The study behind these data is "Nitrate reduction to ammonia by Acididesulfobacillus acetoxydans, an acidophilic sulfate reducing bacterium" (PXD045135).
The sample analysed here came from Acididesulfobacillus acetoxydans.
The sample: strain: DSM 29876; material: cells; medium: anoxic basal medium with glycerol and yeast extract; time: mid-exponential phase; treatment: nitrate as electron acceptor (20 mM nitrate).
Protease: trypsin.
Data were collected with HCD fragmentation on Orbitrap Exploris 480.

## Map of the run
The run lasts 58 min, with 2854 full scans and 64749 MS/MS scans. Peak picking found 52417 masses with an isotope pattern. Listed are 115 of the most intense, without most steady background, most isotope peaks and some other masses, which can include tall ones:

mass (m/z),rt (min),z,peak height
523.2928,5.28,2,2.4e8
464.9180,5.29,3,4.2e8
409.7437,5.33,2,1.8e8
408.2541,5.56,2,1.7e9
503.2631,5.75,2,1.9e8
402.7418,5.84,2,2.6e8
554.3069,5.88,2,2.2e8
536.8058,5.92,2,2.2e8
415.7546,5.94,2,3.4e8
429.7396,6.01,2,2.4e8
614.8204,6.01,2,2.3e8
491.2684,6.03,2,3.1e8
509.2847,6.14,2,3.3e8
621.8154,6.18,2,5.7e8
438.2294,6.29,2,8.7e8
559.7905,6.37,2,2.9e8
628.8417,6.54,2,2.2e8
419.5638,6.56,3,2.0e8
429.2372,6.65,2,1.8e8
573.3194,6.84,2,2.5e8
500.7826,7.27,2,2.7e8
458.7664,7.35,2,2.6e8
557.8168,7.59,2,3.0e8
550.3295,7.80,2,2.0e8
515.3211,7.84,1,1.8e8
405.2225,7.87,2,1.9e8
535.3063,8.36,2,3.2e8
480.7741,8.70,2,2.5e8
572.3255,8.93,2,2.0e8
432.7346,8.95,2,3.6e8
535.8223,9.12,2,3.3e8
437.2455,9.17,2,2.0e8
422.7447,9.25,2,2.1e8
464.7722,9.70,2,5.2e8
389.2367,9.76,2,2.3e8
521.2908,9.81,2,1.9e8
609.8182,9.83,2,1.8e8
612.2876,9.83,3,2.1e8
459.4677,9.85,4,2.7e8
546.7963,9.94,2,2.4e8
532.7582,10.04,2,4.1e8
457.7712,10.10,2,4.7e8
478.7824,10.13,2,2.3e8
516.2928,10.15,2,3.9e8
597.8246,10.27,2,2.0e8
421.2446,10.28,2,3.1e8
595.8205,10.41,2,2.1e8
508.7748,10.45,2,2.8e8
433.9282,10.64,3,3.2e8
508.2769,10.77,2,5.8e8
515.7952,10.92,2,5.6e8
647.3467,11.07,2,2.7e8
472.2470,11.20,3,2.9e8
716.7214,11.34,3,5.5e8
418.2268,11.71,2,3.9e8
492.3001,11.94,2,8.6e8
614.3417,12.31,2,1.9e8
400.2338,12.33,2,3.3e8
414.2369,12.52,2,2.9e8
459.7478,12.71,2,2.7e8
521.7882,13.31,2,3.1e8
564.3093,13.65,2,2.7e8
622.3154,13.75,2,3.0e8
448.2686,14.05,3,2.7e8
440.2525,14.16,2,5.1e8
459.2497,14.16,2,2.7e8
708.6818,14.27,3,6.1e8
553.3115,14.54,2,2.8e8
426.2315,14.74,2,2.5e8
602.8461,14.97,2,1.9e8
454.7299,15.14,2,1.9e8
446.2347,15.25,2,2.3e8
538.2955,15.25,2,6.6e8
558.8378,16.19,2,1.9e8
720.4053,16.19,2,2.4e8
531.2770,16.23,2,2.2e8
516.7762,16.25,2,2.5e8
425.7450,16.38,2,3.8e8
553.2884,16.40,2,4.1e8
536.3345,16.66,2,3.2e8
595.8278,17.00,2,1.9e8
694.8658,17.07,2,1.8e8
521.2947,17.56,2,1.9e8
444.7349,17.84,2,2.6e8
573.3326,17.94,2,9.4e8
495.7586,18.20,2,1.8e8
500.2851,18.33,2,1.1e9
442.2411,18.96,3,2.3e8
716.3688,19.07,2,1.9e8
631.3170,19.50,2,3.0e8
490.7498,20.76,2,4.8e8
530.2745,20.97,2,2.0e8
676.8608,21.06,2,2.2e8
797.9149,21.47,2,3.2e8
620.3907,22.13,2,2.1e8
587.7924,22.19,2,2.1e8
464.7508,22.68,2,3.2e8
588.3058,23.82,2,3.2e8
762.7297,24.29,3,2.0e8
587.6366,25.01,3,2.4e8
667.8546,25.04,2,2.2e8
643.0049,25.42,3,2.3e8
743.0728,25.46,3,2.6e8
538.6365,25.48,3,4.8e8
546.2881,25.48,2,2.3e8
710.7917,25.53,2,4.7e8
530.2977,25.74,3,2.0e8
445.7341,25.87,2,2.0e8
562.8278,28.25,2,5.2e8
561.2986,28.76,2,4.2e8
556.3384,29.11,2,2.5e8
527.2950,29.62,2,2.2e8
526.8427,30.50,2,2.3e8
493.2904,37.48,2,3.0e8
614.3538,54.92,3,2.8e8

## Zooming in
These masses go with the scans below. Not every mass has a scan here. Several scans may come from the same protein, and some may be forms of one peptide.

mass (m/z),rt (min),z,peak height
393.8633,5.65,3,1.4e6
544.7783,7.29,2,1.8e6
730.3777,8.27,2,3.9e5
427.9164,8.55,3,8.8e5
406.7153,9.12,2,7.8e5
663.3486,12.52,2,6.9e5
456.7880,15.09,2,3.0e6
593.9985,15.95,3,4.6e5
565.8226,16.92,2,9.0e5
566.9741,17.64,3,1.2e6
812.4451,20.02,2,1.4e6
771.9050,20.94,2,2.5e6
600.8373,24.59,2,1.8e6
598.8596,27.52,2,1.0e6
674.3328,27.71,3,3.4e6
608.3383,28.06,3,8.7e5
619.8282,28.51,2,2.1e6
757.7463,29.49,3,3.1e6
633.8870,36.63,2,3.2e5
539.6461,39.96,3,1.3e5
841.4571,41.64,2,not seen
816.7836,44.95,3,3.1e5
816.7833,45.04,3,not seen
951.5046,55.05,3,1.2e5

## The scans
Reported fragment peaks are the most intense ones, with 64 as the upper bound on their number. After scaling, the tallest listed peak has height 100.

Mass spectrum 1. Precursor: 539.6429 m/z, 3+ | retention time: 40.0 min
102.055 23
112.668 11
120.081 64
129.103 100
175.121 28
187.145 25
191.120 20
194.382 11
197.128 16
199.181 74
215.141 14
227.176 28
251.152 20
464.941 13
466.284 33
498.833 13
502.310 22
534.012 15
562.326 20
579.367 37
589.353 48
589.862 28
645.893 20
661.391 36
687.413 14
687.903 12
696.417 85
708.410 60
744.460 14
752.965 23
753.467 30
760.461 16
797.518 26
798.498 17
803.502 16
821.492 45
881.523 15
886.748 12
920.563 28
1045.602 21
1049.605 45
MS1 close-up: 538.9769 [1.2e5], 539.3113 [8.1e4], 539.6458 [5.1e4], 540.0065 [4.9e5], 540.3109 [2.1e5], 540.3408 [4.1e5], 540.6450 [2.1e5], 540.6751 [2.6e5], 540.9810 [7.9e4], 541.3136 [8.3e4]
Explained peaks: -
Best candidate: unassigned

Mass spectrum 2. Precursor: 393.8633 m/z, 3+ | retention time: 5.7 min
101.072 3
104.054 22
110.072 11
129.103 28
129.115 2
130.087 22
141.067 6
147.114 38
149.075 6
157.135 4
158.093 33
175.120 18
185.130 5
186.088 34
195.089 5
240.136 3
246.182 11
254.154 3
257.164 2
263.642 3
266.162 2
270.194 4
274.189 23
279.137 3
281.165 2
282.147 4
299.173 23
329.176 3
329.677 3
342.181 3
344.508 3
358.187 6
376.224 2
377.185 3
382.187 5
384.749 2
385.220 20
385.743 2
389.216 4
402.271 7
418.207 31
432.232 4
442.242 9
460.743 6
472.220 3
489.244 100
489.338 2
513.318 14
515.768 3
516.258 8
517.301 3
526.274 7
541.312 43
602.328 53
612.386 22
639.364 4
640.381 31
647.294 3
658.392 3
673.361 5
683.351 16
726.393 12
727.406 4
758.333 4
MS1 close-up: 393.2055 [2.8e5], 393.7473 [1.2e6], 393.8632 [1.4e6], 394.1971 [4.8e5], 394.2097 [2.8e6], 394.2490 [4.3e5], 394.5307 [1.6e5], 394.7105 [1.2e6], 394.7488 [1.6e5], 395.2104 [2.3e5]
Explained peaks: y1 175.120, y2 274.189, y3 389.216, y4 526.274, y4^2 263.642, y5 639.364, y6 726.393, y7^2 432.232, y8^2 460.743, y1-NH3 158.093, y2-NH3 257.164, y9-H2O^2 515.768, y9-NH3^2 516.258, imm(Q) 101.072, imm(M) 104.054, imm(H) 110.072, imm(R) 129.115
Best candidate: MQGHSLHDVR - 99%
Apparently also in the isolation window: NAIAGADR (2+), giving b2 186.088, b3 299.173, y4 418.207, y5 489.244, y6 602.328

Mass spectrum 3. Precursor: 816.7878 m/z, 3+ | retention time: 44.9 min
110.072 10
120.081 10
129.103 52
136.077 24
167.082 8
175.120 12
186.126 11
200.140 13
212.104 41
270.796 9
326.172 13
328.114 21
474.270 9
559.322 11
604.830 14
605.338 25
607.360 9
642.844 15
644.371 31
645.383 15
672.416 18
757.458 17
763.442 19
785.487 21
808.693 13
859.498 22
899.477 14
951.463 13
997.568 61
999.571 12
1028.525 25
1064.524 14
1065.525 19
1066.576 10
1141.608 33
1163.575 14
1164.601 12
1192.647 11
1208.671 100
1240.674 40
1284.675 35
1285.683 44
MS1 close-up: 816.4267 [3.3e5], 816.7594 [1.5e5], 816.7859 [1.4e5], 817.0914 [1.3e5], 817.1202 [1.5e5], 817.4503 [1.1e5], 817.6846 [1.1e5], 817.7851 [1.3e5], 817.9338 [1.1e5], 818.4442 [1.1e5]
Explained peaks: y1 175.120, y5 559.322, y6 672.416, y7 785.487, y9 997.568, y11 1208.671, y11^2 604.830, b8 899.477, b9 1028.525, b10 1141.608, b11 1240.674, PDI internal 326.172
Best candidate: KTGANWQLELVPNPDILAELAR - 90%

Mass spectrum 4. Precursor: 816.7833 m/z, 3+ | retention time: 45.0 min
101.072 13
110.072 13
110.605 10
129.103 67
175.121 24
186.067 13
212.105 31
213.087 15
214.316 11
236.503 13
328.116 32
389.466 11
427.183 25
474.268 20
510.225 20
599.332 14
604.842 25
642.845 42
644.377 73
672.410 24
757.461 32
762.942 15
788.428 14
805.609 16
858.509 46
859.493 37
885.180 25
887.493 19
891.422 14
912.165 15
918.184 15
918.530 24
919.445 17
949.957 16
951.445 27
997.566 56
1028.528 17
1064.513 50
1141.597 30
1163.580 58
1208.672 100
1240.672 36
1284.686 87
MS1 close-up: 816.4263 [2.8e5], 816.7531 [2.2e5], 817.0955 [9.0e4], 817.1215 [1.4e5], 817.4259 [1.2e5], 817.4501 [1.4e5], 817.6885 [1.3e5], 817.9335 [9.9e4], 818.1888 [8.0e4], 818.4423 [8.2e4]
The same precursor as scan 3 and at about the same time. Recurring here: that scan's b9, b10, b11, y1, y6, y9, y11 and y11^2.
Explained peaks: y1 175.121, y6 672.410, y9 997.566, y11 1208.672, y11^2 604.842, b9 1028.528, b10 1141.597, b11 1240.672, y16-NH3^2 887.493, imm(Q) 101.072
Best candidate: KTGANWQLELVPNPDILAELAR - 90%
Apparently also in the isolation window: AKEYMEAGALVPDDVTIGIVAER (3+), giving y4 474.268, y6 644.377, y7 757.461, y8 858.509, b10 1064.513, b11 1163.580, y12 1284.686

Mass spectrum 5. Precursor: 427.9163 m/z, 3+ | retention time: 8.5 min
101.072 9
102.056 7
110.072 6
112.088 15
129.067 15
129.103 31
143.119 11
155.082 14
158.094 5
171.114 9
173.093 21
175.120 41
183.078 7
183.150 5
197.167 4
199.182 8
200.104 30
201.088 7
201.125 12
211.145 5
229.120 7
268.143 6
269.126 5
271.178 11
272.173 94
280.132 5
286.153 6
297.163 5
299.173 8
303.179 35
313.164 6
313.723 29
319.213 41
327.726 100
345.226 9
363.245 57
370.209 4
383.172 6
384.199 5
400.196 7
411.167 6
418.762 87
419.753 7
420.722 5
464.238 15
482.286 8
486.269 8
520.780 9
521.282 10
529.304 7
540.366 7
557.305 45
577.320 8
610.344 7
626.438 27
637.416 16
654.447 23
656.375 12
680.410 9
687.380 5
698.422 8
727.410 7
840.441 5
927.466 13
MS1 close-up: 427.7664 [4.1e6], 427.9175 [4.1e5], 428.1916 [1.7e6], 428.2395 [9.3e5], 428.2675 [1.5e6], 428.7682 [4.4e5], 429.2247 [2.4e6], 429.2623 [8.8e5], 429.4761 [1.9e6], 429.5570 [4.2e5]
Explained peaks: y1 175.120, y3 345.226, y4 482.286, y5 610.344, y7 840.441, y7^2 420.722, y8 927.466, y8^2 464.238, y9^2 520.780, y10^2 577.320, y1-NH3 158.094, y2-NH3 271.178, y5-NH3^2 297.163, imm(Q) 101.072, imm(E) 102.056, imm(H) 110.072, imm(R-NH3) 112.088, y9^2 isotope 521.282
Best candidate: KLLSTEQHGLR - 99%
Apparently also in the isolation window: GAAVAVDPR (2+), giving b2 129.067, b3 200.104, y2 272.173, b4 299.173, b5 370.209, y4 486.269, y5 557.305, y6 656.375, y7 727.410

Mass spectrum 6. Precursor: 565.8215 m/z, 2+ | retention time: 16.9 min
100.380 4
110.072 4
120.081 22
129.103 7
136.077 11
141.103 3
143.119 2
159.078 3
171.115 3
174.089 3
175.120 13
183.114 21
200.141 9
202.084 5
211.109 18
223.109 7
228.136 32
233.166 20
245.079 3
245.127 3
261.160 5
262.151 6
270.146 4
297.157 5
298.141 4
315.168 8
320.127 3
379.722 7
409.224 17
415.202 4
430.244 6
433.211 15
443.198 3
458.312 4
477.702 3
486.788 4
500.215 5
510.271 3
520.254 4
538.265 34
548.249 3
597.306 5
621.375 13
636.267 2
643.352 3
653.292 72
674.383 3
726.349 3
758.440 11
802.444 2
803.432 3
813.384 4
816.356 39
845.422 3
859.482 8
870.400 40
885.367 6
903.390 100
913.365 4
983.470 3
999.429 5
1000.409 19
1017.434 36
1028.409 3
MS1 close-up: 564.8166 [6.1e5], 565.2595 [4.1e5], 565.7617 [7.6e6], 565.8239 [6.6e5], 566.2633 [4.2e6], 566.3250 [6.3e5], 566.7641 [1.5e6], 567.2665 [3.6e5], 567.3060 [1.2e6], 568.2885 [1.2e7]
Explained peaks: y1 175.120, y4 458.312, y5 621.375, y6 758.440, y6^2 379.722, y7 859.482, y7^2 430.244, y8^2 486.788, b2 159.078, b5 510.271, imm(H) 110.072, imm(Y) 136.077
Best candidate: SALTHYAVLR - 90%
Apparently also in the isolation window: LNSYDEFSR (2+), giving b2 228.136, y2 262.151, b3 315.168, y3 409.224, y4 538.265, y5 653.292, y6 816.356, y7 903.390, y8 1017.434

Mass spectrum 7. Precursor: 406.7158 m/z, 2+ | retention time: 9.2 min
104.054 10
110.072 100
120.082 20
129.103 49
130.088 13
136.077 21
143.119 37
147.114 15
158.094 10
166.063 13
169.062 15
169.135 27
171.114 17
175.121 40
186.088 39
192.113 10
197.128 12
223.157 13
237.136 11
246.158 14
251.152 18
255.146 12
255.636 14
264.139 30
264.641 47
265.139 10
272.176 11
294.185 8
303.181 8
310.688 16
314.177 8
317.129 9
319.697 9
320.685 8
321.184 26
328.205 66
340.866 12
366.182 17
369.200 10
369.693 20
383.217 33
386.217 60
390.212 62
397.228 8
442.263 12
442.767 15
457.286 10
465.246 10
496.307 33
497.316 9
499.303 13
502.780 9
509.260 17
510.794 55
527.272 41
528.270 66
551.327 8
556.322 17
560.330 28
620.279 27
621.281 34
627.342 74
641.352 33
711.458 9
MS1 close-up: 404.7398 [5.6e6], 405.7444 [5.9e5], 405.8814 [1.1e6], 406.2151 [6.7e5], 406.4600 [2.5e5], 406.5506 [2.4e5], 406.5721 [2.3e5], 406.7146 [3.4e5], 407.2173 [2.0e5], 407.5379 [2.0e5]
Explained peaks: y1 175.121, y2 246.158, y3 383.217, y4 496.307, y5 627.342, y5^2 314.177, b2 186.088, b3 317.129, y6-NH3^2 369.693, b2-NH3 169.062, b6-NH3 621.281, a2 158.094, imm(M) 104.054, imm(H) 110.072
Best candidate: GQMLHAR - 98%

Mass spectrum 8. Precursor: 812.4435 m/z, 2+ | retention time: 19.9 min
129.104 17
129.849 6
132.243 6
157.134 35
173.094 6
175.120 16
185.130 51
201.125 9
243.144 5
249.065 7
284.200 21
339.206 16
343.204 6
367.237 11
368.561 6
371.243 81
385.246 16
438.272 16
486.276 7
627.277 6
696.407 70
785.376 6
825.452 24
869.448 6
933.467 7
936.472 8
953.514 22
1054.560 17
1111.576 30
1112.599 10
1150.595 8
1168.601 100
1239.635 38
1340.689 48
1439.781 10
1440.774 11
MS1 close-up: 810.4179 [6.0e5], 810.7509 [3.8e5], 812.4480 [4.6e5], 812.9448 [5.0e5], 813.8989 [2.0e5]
Explained peaks: y1 175.120, y3 371.243, y4 486.276, y6 696.407, y7 825.452, y8 953.514, y9 1054.560, y10 1111.576, y11 1168.601, y12 1239.635, y13 1340.689, b2 185.130, b3 284.200, b4 385.246, y11-H2O 1150.595, b4-H2O 367.237, b5-H2O 438.272, a2 157.134, TA internal 173.094, VT internal 201.125
Best candidate: AIVTAGGTQEPIDPVR - 99%

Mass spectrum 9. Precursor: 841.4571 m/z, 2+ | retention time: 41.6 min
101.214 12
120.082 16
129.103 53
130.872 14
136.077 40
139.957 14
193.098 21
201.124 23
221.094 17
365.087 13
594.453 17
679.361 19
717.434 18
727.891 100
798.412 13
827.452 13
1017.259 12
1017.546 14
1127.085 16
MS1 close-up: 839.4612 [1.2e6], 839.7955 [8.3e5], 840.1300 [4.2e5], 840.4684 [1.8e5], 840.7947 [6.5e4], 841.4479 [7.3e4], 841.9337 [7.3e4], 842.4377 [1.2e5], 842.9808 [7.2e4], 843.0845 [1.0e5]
Explained peaks: -
Best candidate: none found

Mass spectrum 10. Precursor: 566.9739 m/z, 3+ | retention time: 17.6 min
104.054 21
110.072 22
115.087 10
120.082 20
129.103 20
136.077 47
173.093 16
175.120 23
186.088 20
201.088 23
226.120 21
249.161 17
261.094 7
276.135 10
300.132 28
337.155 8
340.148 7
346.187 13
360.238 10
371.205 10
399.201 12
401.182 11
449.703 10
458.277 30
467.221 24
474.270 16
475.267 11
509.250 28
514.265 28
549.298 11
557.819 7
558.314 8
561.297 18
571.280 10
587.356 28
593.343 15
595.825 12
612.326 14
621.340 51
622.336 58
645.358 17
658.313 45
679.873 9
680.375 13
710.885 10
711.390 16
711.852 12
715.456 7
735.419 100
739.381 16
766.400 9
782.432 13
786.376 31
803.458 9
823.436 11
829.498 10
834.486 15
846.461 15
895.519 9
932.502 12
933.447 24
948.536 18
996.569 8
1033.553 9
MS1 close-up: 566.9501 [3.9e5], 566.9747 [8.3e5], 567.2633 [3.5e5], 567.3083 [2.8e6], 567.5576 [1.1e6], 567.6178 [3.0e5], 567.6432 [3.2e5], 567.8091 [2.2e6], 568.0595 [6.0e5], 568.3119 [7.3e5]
Explained peaks: y1 175.120, y4 474.270, y5 587.356, y6 715.456, y7 829.498, b3 401.182, b4 514.265, b6 739.381, parent-NH3^3 561.297, imm(M) 104.054
Best candidate: REDLPQMNKLEVAR - 90%
Apparently also in the isolation window: RSTIYPQMVGHTIAVHDGRK (4+), giving y3 360.238, b4 458.277, y4 475.267, y5 612.326, b5 621.340, y7 782.432, y8 895.519, y9 996.569

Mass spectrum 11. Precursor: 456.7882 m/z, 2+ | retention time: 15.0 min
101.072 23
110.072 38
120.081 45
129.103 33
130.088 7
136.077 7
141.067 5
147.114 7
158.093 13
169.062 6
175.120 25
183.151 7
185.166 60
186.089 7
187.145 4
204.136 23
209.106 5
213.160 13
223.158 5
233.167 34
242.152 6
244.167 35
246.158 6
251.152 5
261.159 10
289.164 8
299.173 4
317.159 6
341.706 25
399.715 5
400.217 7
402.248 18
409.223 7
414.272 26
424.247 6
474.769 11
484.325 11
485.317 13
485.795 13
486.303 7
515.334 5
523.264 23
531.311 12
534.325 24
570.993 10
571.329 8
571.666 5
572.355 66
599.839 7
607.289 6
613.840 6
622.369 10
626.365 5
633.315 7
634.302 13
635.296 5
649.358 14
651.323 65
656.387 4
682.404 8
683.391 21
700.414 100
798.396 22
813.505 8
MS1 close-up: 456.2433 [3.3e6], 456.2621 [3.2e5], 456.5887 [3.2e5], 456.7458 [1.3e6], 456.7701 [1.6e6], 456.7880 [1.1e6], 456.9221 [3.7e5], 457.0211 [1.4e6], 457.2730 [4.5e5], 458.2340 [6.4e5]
Explained peaks: y1 175.120, y2 289.164, y3 402.248, y4 515.334, y5 572.355, y6 700.414, y7 813.505, b2 213.160, y1-NH3 158.093, y6-NH3 683.391, a2 185.166, IQG internal 299.173, imm(Q) 101.072
Best candidate: VIQGIINR - 99%

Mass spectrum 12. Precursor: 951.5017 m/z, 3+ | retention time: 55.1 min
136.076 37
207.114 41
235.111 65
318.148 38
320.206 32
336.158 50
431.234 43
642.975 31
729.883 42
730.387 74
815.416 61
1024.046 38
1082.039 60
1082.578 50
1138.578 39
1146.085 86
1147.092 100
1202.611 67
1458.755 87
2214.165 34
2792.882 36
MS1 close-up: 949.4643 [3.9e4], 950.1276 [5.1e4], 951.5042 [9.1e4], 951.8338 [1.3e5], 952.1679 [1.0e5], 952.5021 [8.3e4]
Explained peaks: y12 1458.755, y12^2 729.883, y17^2 1024.046, y19^2 1146.085, y20^2 1202.611, b2 235.111, b3 336.158, b3-H2O 318.148, b4-H2O 431.234, a2 207.114, imm(Y) 136.076, y12^2 isotope 730.387
Best candidate: YATLIEDFLNTLPWQKNVLAESMR - 90%

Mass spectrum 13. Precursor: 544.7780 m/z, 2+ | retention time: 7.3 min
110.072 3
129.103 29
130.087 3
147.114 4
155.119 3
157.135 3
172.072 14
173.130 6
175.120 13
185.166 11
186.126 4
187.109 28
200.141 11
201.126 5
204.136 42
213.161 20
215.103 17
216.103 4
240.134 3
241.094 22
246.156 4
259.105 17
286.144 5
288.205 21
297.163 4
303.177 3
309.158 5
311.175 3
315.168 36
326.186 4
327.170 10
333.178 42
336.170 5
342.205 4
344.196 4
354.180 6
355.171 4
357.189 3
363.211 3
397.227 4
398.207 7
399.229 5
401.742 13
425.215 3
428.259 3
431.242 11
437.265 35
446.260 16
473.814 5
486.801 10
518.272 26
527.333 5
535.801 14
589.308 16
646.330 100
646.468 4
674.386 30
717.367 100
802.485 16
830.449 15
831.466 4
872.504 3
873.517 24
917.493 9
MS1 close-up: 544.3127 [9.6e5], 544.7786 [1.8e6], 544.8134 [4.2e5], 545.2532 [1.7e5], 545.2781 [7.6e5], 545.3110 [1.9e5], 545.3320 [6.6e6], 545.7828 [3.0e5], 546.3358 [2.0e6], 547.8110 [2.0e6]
Explained peaks: y1 175.120, y3 303.177, y5 431.242, y6 518.272, y7 589.308, y8 646.330, y9 717.367, y10 830.449, y11 917.493, b2 172.072, b3 259.105, y4-NH3 357.189, b3-H2O 241.094, b4-H2O 354.180, b5-H2O 425.215, NSL internal 315.168
Best candidate: GNSLAGASGAAGR - 99%

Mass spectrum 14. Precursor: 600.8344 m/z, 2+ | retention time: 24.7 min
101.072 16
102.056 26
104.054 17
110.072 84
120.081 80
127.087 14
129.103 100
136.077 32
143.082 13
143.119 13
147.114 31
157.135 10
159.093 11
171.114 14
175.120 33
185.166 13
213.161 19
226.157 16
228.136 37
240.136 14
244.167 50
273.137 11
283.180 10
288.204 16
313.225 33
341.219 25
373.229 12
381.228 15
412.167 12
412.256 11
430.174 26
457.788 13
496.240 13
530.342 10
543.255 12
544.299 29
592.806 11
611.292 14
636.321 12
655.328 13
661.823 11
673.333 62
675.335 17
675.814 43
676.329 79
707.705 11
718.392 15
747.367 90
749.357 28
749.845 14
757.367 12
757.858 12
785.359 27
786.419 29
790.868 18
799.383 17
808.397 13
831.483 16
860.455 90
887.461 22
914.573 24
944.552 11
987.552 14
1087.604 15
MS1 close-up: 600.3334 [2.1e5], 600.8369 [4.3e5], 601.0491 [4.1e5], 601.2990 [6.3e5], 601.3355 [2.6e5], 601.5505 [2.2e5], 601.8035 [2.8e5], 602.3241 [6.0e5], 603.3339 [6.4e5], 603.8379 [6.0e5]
Explained peaks: y1 175.120, y2 288.204, y6 676.329, y7 747.367, y8 860.455, y11^2 544.299, b2 171.114, b3 228.136, b4 341.219, a2 143.119, a4 313.225, imm(E) 102.056
Best candidate: LGGILAGSDELR - 99%

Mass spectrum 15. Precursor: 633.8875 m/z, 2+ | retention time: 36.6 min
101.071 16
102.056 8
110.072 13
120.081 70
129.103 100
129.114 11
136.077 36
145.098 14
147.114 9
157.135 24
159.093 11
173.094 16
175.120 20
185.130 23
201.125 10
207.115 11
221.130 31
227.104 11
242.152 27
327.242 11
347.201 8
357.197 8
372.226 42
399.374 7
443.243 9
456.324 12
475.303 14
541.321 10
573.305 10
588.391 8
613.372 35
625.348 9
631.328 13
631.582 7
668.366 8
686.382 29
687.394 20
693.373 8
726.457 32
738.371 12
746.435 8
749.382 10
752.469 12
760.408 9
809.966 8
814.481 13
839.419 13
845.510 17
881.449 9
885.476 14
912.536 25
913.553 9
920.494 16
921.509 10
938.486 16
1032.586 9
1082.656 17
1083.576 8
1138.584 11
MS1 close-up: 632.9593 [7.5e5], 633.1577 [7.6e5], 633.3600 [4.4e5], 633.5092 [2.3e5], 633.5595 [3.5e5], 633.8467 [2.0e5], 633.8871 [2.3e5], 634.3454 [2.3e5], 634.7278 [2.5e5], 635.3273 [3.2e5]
Explained peaks: y1 147.114, y4 372.226, y7 613.372, y8 726.457, y9 912.536, b2 185.130, b3 242.152, b5 541.321, y1-H2O 129.103, a2 157.135, GLW internal 357.197, imm(W) 159.093
Best candidate: ALGLWLGALPAGK - 99%

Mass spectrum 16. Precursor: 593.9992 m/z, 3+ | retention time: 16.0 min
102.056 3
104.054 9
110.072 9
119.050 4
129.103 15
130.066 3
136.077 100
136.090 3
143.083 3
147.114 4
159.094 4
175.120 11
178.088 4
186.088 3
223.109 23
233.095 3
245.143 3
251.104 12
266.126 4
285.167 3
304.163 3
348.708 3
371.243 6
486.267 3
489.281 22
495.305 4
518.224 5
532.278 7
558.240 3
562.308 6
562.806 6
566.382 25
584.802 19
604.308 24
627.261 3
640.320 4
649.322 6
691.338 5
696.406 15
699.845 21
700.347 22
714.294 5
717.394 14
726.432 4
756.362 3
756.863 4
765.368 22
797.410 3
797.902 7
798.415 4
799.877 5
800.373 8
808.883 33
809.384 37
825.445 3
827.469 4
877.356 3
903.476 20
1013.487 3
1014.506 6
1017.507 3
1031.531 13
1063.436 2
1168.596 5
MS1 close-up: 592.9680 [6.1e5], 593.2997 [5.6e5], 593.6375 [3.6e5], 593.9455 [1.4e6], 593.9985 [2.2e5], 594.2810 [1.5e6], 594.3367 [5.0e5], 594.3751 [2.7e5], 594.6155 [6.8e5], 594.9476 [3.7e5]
Against scan 8, this peptide measures about 156.10 Da heavier. Recurring here: that scan's y1, y3, y4, y6, y7 and y11.
Explained peaks: y1 175.120, y3 371.243, y4 486.267, y6 696.406, y6^2 348.708, y7 825.445, y11 1168.596, y11^2 584.802, b8 726.432, b9 827.469, imm(E) 102.056
Best candidate: RAIVTAGGTQEPIDPVR - 90%
Apparently also in the isolation window: YSMTEHQWIDGKER (3+), giving b2 251.104, y2 304.163, y4 489.281, y5 604.308, y6 717.394, b7 877.356, y7 903.476, y8 1031.531, b8 1063.436

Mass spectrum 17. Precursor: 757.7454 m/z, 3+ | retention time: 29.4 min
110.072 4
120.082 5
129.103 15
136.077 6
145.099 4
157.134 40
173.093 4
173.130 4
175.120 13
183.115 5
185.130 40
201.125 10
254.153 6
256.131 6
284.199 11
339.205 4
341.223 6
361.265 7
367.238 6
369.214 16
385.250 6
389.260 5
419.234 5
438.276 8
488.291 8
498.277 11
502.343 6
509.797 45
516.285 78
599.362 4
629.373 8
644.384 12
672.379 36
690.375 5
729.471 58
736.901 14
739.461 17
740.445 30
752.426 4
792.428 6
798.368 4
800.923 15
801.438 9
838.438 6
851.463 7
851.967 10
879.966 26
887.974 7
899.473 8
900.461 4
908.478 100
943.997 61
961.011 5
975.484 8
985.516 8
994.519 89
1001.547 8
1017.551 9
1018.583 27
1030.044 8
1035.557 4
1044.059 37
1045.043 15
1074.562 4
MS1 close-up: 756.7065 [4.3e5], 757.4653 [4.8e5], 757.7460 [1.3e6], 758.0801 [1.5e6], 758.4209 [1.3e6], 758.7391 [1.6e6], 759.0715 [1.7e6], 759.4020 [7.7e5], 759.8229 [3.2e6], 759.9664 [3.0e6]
Compared with scan 8, this peptide measures about 647.34 Da heavier. Shared peaks include scan 8's b2, b3, b4 and y1. Shifted by that mass: that scan's y3 to 1018.583 (y8 here).
Explained peaks: y1 175.120, y8 1018.583, y8^2 509.797, y11^2 672.379, y12^2 736.901, y14^2 851.463, y15^2 879.966, y16^2 908.478, y17^2 943.997, y18^2 994.519, y19^2 1044.059, b2 185.130, b3 284.199, b4 385.250, y16-H2O^2 899.473, y18-H2O^2 985.516, b4-H2O 367.238, b5-H2O 438.276, a2 157.134, TA-CO internal 145.099, TA internal 173.093, VT-CO internal 173.130, VT-H2O internal 183.115, VT internal 201.125, imm(Y) 136.077, y14^2 isotope 851.967
Best candidate: AIVTAGGTQEPIDPVRYLTNR - 99%

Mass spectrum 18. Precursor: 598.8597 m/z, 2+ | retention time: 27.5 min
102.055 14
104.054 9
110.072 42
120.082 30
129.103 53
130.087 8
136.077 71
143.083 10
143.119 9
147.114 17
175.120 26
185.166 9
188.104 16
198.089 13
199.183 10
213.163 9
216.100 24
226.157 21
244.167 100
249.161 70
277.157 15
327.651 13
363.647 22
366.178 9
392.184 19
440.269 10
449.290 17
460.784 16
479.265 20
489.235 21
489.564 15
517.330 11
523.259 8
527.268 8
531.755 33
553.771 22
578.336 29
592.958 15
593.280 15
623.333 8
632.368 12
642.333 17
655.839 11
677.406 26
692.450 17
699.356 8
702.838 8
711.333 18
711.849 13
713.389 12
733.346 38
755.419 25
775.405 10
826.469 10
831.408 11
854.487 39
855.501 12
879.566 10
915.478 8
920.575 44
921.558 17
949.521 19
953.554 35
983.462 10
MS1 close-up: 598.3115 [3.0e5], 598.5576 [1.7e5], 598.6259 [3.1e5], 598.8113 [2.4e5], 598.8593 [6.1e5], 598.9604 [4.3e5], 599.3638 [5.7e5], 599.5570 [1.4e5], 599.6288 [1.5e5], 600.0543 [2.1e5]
Explained peaks: y1 147.114, y2 244.167, y6 692.450, y8^2 460.784, y9^2 517.330, b2 277.157, b3 392.184, b5 642.333, b6 755.419, b7 854.487, b8 953.554, y1-H2O 129.103, y1-NH3 130.087, y2-H2O 226.157, a2 249.161, DLH internal 366.178, HLVV internal 449.290, IDLH internal 479.265, imm(H) 110.072, imm(Y) 136.077
Best candidate: YIDLHLVVPK - 99%

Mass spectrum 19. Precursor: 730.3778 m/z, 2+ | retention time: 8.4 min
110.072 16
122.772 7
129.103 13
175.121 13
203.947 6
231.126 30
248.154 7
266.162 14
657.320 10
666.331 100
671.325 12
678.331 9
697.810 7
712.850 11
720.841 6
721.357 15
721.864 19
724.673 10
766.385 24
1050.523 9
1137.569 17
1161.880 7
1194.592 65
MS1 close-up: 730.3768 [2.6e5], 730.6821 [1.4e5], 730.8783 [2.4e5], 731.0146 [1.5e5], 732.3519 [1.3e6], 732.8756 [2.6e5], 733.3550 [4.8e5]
Explained peaks: y1 175.121, y7 766.385, y10 1050.523, y11 1137.569, y12 1194.592, y13^2 666.331, b2 266.162, y13-H2O^2 657.320, b2-H2O 248.154, parent-NH3^2 721.864, imm(H) 110.072
Best candidate: KHGSGNIGTTNAFR - 90%

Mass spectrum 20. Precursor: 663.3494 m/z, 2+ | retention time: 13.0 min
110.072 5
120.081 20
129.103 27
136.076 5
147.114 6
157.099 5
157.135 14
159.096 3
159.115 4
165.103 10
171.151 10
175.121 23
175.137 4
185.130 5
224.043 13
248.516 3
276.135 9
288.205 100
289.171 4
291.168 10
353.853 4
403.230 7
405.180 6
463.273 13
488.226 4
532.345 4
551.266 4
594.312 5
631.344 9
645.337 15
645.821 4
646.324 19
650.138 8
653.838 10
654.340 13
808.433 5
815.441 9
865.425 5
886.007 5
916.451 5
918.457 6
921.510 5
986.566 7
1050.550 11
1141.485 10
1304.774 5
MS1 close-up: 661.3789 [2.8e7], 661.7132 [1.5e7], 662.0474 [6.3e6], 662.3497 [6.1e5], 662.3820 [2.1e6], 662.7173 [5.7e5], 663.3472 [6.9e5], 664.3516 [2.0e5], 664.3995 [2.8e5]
Explained peaks: y1 147.114, y3 291.168, y5 532.345, y7 808.433, y8 921.510, y9 1050.550, b2 276.135, b3 405.180, y1-H2O 129.103, parent-CH4SO^2 631.344, parent-H2O^2 654.340, imm(F) 120.081
Best candidate: FQELM(+15.99)EKISGK - 99%

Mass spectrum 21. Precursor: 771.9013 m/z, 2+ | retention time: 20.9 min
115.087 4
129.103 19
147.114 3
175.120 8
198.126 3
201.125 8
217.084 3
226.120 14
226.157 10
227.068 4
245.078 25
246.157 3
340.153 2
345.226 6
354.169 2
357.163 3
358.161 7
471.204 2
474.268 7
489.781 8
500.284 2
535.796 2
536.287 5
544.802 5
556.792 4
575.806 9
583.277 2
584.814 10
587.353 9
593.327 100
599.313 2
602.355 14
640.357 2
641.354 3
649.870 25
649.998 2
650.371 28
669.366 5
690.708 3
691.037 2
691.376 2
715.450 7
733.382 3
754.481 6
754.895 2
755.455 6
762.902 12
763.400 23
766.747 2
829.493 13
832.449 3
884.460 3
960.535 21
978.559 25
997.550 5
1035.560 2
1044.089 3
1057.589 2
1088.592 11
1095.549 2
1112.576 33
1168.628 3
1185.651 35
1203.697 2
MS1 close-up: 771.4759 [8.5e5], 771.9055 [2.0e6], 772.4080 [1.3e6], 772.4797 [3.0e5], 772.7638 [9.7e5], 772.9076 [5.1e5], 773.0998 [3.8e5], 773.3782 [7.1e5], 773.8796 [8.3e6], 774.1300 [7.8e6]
Relative to scan 10, the neutral mass is about 156.11 Da lighter. Recurring here: scan 10's y1, y4, y5, y6 and y7. Shifted by that mass: scan 10's b4 to 358.161 (b3 here), b6 to 583.277 (b5 here).
Explained peaks: y1 175.120, y2 246.157, y3 345.226, y4 474.268, y5 587.353, y6 715.450, y7 829.493, y8 960.535, y9 1088.592, y9^2 544.802, y10 1185.651, y10^2 593.327, y11^2 649.870, b2 245.078, b3 358.161, b5 583.277, y9-H2O^2 535.796, y9-NH3^2 536.287, y10-NH3 1168.628, y10-NH3^2 584.814, y11-NH3^2 641.354, b2-H2O 227.068, b3-H2O 340.153, a2 217.084, parent-H2O^2 762.902, PQ-CO internal 198.126, PQ internal 226.120, PQM internal 357.163, PQMN internal 471.204, y11^2 isotope 650.371, parent-H2O^2 isotope 763.400
Best candidate: EDLPQMNKLEVAR - 90%
Apparently also in the isolation window: DIGEALRNKDPKPLQHWAVK (3+), giving y1 147.114, y5 640.357, y8 978.559, b9 997.550, b10 1112.576

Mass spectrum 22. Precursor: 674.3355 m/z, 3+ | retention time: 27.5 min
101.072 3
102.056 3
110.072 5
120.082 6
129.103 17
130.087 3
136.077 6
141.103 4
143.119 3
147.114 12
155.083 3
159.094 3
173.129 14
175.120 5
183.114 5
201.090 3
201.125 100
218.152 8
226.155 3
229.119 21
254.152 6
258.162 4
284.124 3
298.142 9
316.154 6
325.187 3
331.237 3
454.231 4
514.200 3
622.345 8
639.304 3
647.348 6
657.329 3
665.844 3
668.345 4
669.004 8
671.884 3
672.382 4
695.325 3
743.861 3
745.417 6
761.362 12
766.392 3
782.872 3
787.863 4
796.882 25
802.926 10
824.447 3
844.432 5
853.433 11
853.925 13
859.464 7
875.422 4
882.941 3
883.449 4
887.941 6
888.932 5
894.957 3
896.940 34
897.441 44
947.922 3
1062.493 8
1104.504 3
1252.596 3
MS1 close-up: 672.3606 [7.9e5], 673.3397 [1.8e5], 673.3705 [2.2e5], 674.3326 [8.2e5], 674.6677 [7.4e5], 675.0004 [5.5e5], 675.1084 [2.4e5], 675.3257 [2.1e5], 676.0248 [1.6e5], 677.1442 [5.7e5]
Explained peaks: -
Best candidate: not identified

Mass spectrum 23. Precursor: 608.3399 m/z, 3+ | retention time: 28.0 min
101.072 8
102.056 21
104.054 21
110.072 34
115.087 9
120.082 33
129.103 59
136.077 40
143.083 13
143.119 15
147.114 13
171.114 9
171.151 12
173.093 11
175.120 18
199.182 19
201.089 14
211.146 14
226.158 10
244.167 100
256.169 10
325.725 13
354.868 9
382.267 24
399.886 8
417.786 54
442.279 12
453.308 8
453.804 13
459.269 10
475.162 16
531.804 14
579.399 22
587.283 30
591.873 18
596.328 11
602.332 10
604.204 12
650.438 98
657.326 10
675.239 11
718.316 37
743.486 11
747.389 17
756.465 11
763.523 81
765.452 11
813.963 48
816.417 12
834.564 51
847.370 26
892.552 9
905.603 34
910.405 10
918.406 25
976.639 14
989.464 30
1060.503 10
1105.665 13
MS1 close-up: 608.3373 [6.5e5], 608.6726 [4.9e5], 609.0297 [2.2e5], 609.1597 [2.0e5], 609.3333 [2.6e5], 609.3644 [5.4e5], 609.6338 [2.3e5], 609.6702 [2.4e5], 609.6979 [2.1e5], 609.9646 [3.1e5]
Explained peaks: y1 147.114, y2 244.167, y6 587.283, y7 718.316, y8 847.370, y9 918.406, b5 579.399, b6 650.438, b6^2 325.725, b7 763.523, b7^2 382.267, b8 834.564, b8^2 417.786, b9 905.603, b9^2 453.308, b10 976.639, y1-H2O 129.103, y2-H2O 226.158, b3-H2O^2 175.120, parent-H2O^3 602.332, AA-CO internal 115.087, AA internal 143.083, AE-CO internal 173.093, AE internal 201.089, ALA internal 256.169, imm(E) 102.056, imm(M) 104.054
Best candidate: IRPVLALAAAEMNGGDPK - 99%

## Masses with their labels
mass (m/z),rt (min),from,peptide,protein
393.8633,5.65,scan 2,MQGHSLHDVR,hrcA
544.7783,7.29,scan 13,GNSLAGASGAAGR,Glutamate N-acetyltransferase (A0A8S0XZF8)
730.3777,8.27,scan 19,KHGSGNIGTTNAFR,plsY
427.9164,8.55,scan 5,KLLSTEQHGLR,hrcA
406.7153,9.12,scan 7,GQMLHAR,RNA pseudouridylate synthase (A0A8S0WHQ4)
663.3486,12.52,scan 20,FQELM(+15.99)EKISGK,"Control of competence regulator ComK, YlbF/YmcA (A0A8S0X373)"
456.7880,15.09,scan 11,VIQGIINR,Cation diffusion facilitator transporter (A0A8S0VX89)
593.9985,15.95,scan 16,RAIVTAGGTQEPIDPVR,coaBC
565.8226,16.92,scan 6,SALTHYAVLR,RNA pseudouridylate synthase (A0A8S0WHQ4)
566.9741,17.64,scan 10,REDLPQMNKLEVAR,coaBC
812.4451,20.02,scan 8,AIVTAGGTQEPIDPVR,coaBC
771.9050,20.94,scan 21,EDLPQMNKLEVAR,coaBC
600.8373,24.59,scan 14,LGGILAGSDELR,Farnesyl diphosphate synthase (A0A8S0XC72)
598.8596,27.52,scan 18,YIDLHLVVPK,Cation diffusion facilitator transporter (A0A8S0VX89)
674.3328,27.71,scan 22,no label,-
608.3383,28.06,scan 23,IRPVLALAAAEMNGGDPK,Farnesyl diphosphate synthase (A0A8S0XC72)
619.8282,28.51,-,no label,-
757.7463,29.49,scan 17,AIVTAGGTQEPIDPVRYLTNR,coaBC
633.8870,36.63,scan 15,ALGLWLGALPAGK,Glutamate N-acetyltransferase (A0A8S0XZF8)
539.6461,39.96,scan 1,no label,-
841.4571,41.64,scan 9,no label,-
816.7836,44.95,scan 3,KTGANWQLELVPNPDILAELAR,coaBC
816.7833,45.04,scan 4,KTGANWQLELVPNPDILAELAR,coaBC
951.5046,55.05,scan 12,YATLIEDFLNTLPWQKNVLAESMR,Farnesyl diphosphate synthase (A0A8S0XC72)

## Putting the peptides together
- Scans 2 and 5: 2 peptides of Heat-inducible transcription repressor HrcA (hrcA, A0A8S0WKH8). These scans cover residues 186-195 and 269-279 of its 345 residues.
- Scans 3, 4, 8, 10, 16, 17 and 21: 6 peptides of Coenzyme A biosynthesis bifunctional protein CoaBC (coaBC, A0A8S0X0Y0). These scans cover residues 189-210, 291-312 and 373-386 of its 402 residues.
- Scans 6 and 7: 2 peptides of RNA pseudouridylate synthase (DEACI_0152, A0A8S0WHQ4). These scans cover residues 310-319 and 367-373 of its 407 residues.
- Scans 11 and 18: 2 peptides of Cation diffusion facilitator transporter (DEACI_2370, A0A8S0VX89). These scans cover residues 212-219 and 240-249 of its 328 residues.
- Scans 12, 14 and 23: 3 peptides of Farnesyl diphosphate synthase (DEACI_2516, A0A8S0XC72). These scans cover residues 13-36, 46-63 and 189-200 of its 292 residues.
- Scans 13 and 15: 2 peptides of Glutamate N-acetyltransferase (DEACI_0352, A0A8S0XZF8). These scans cover residues 9-21 and 26-38 of its 379 residues.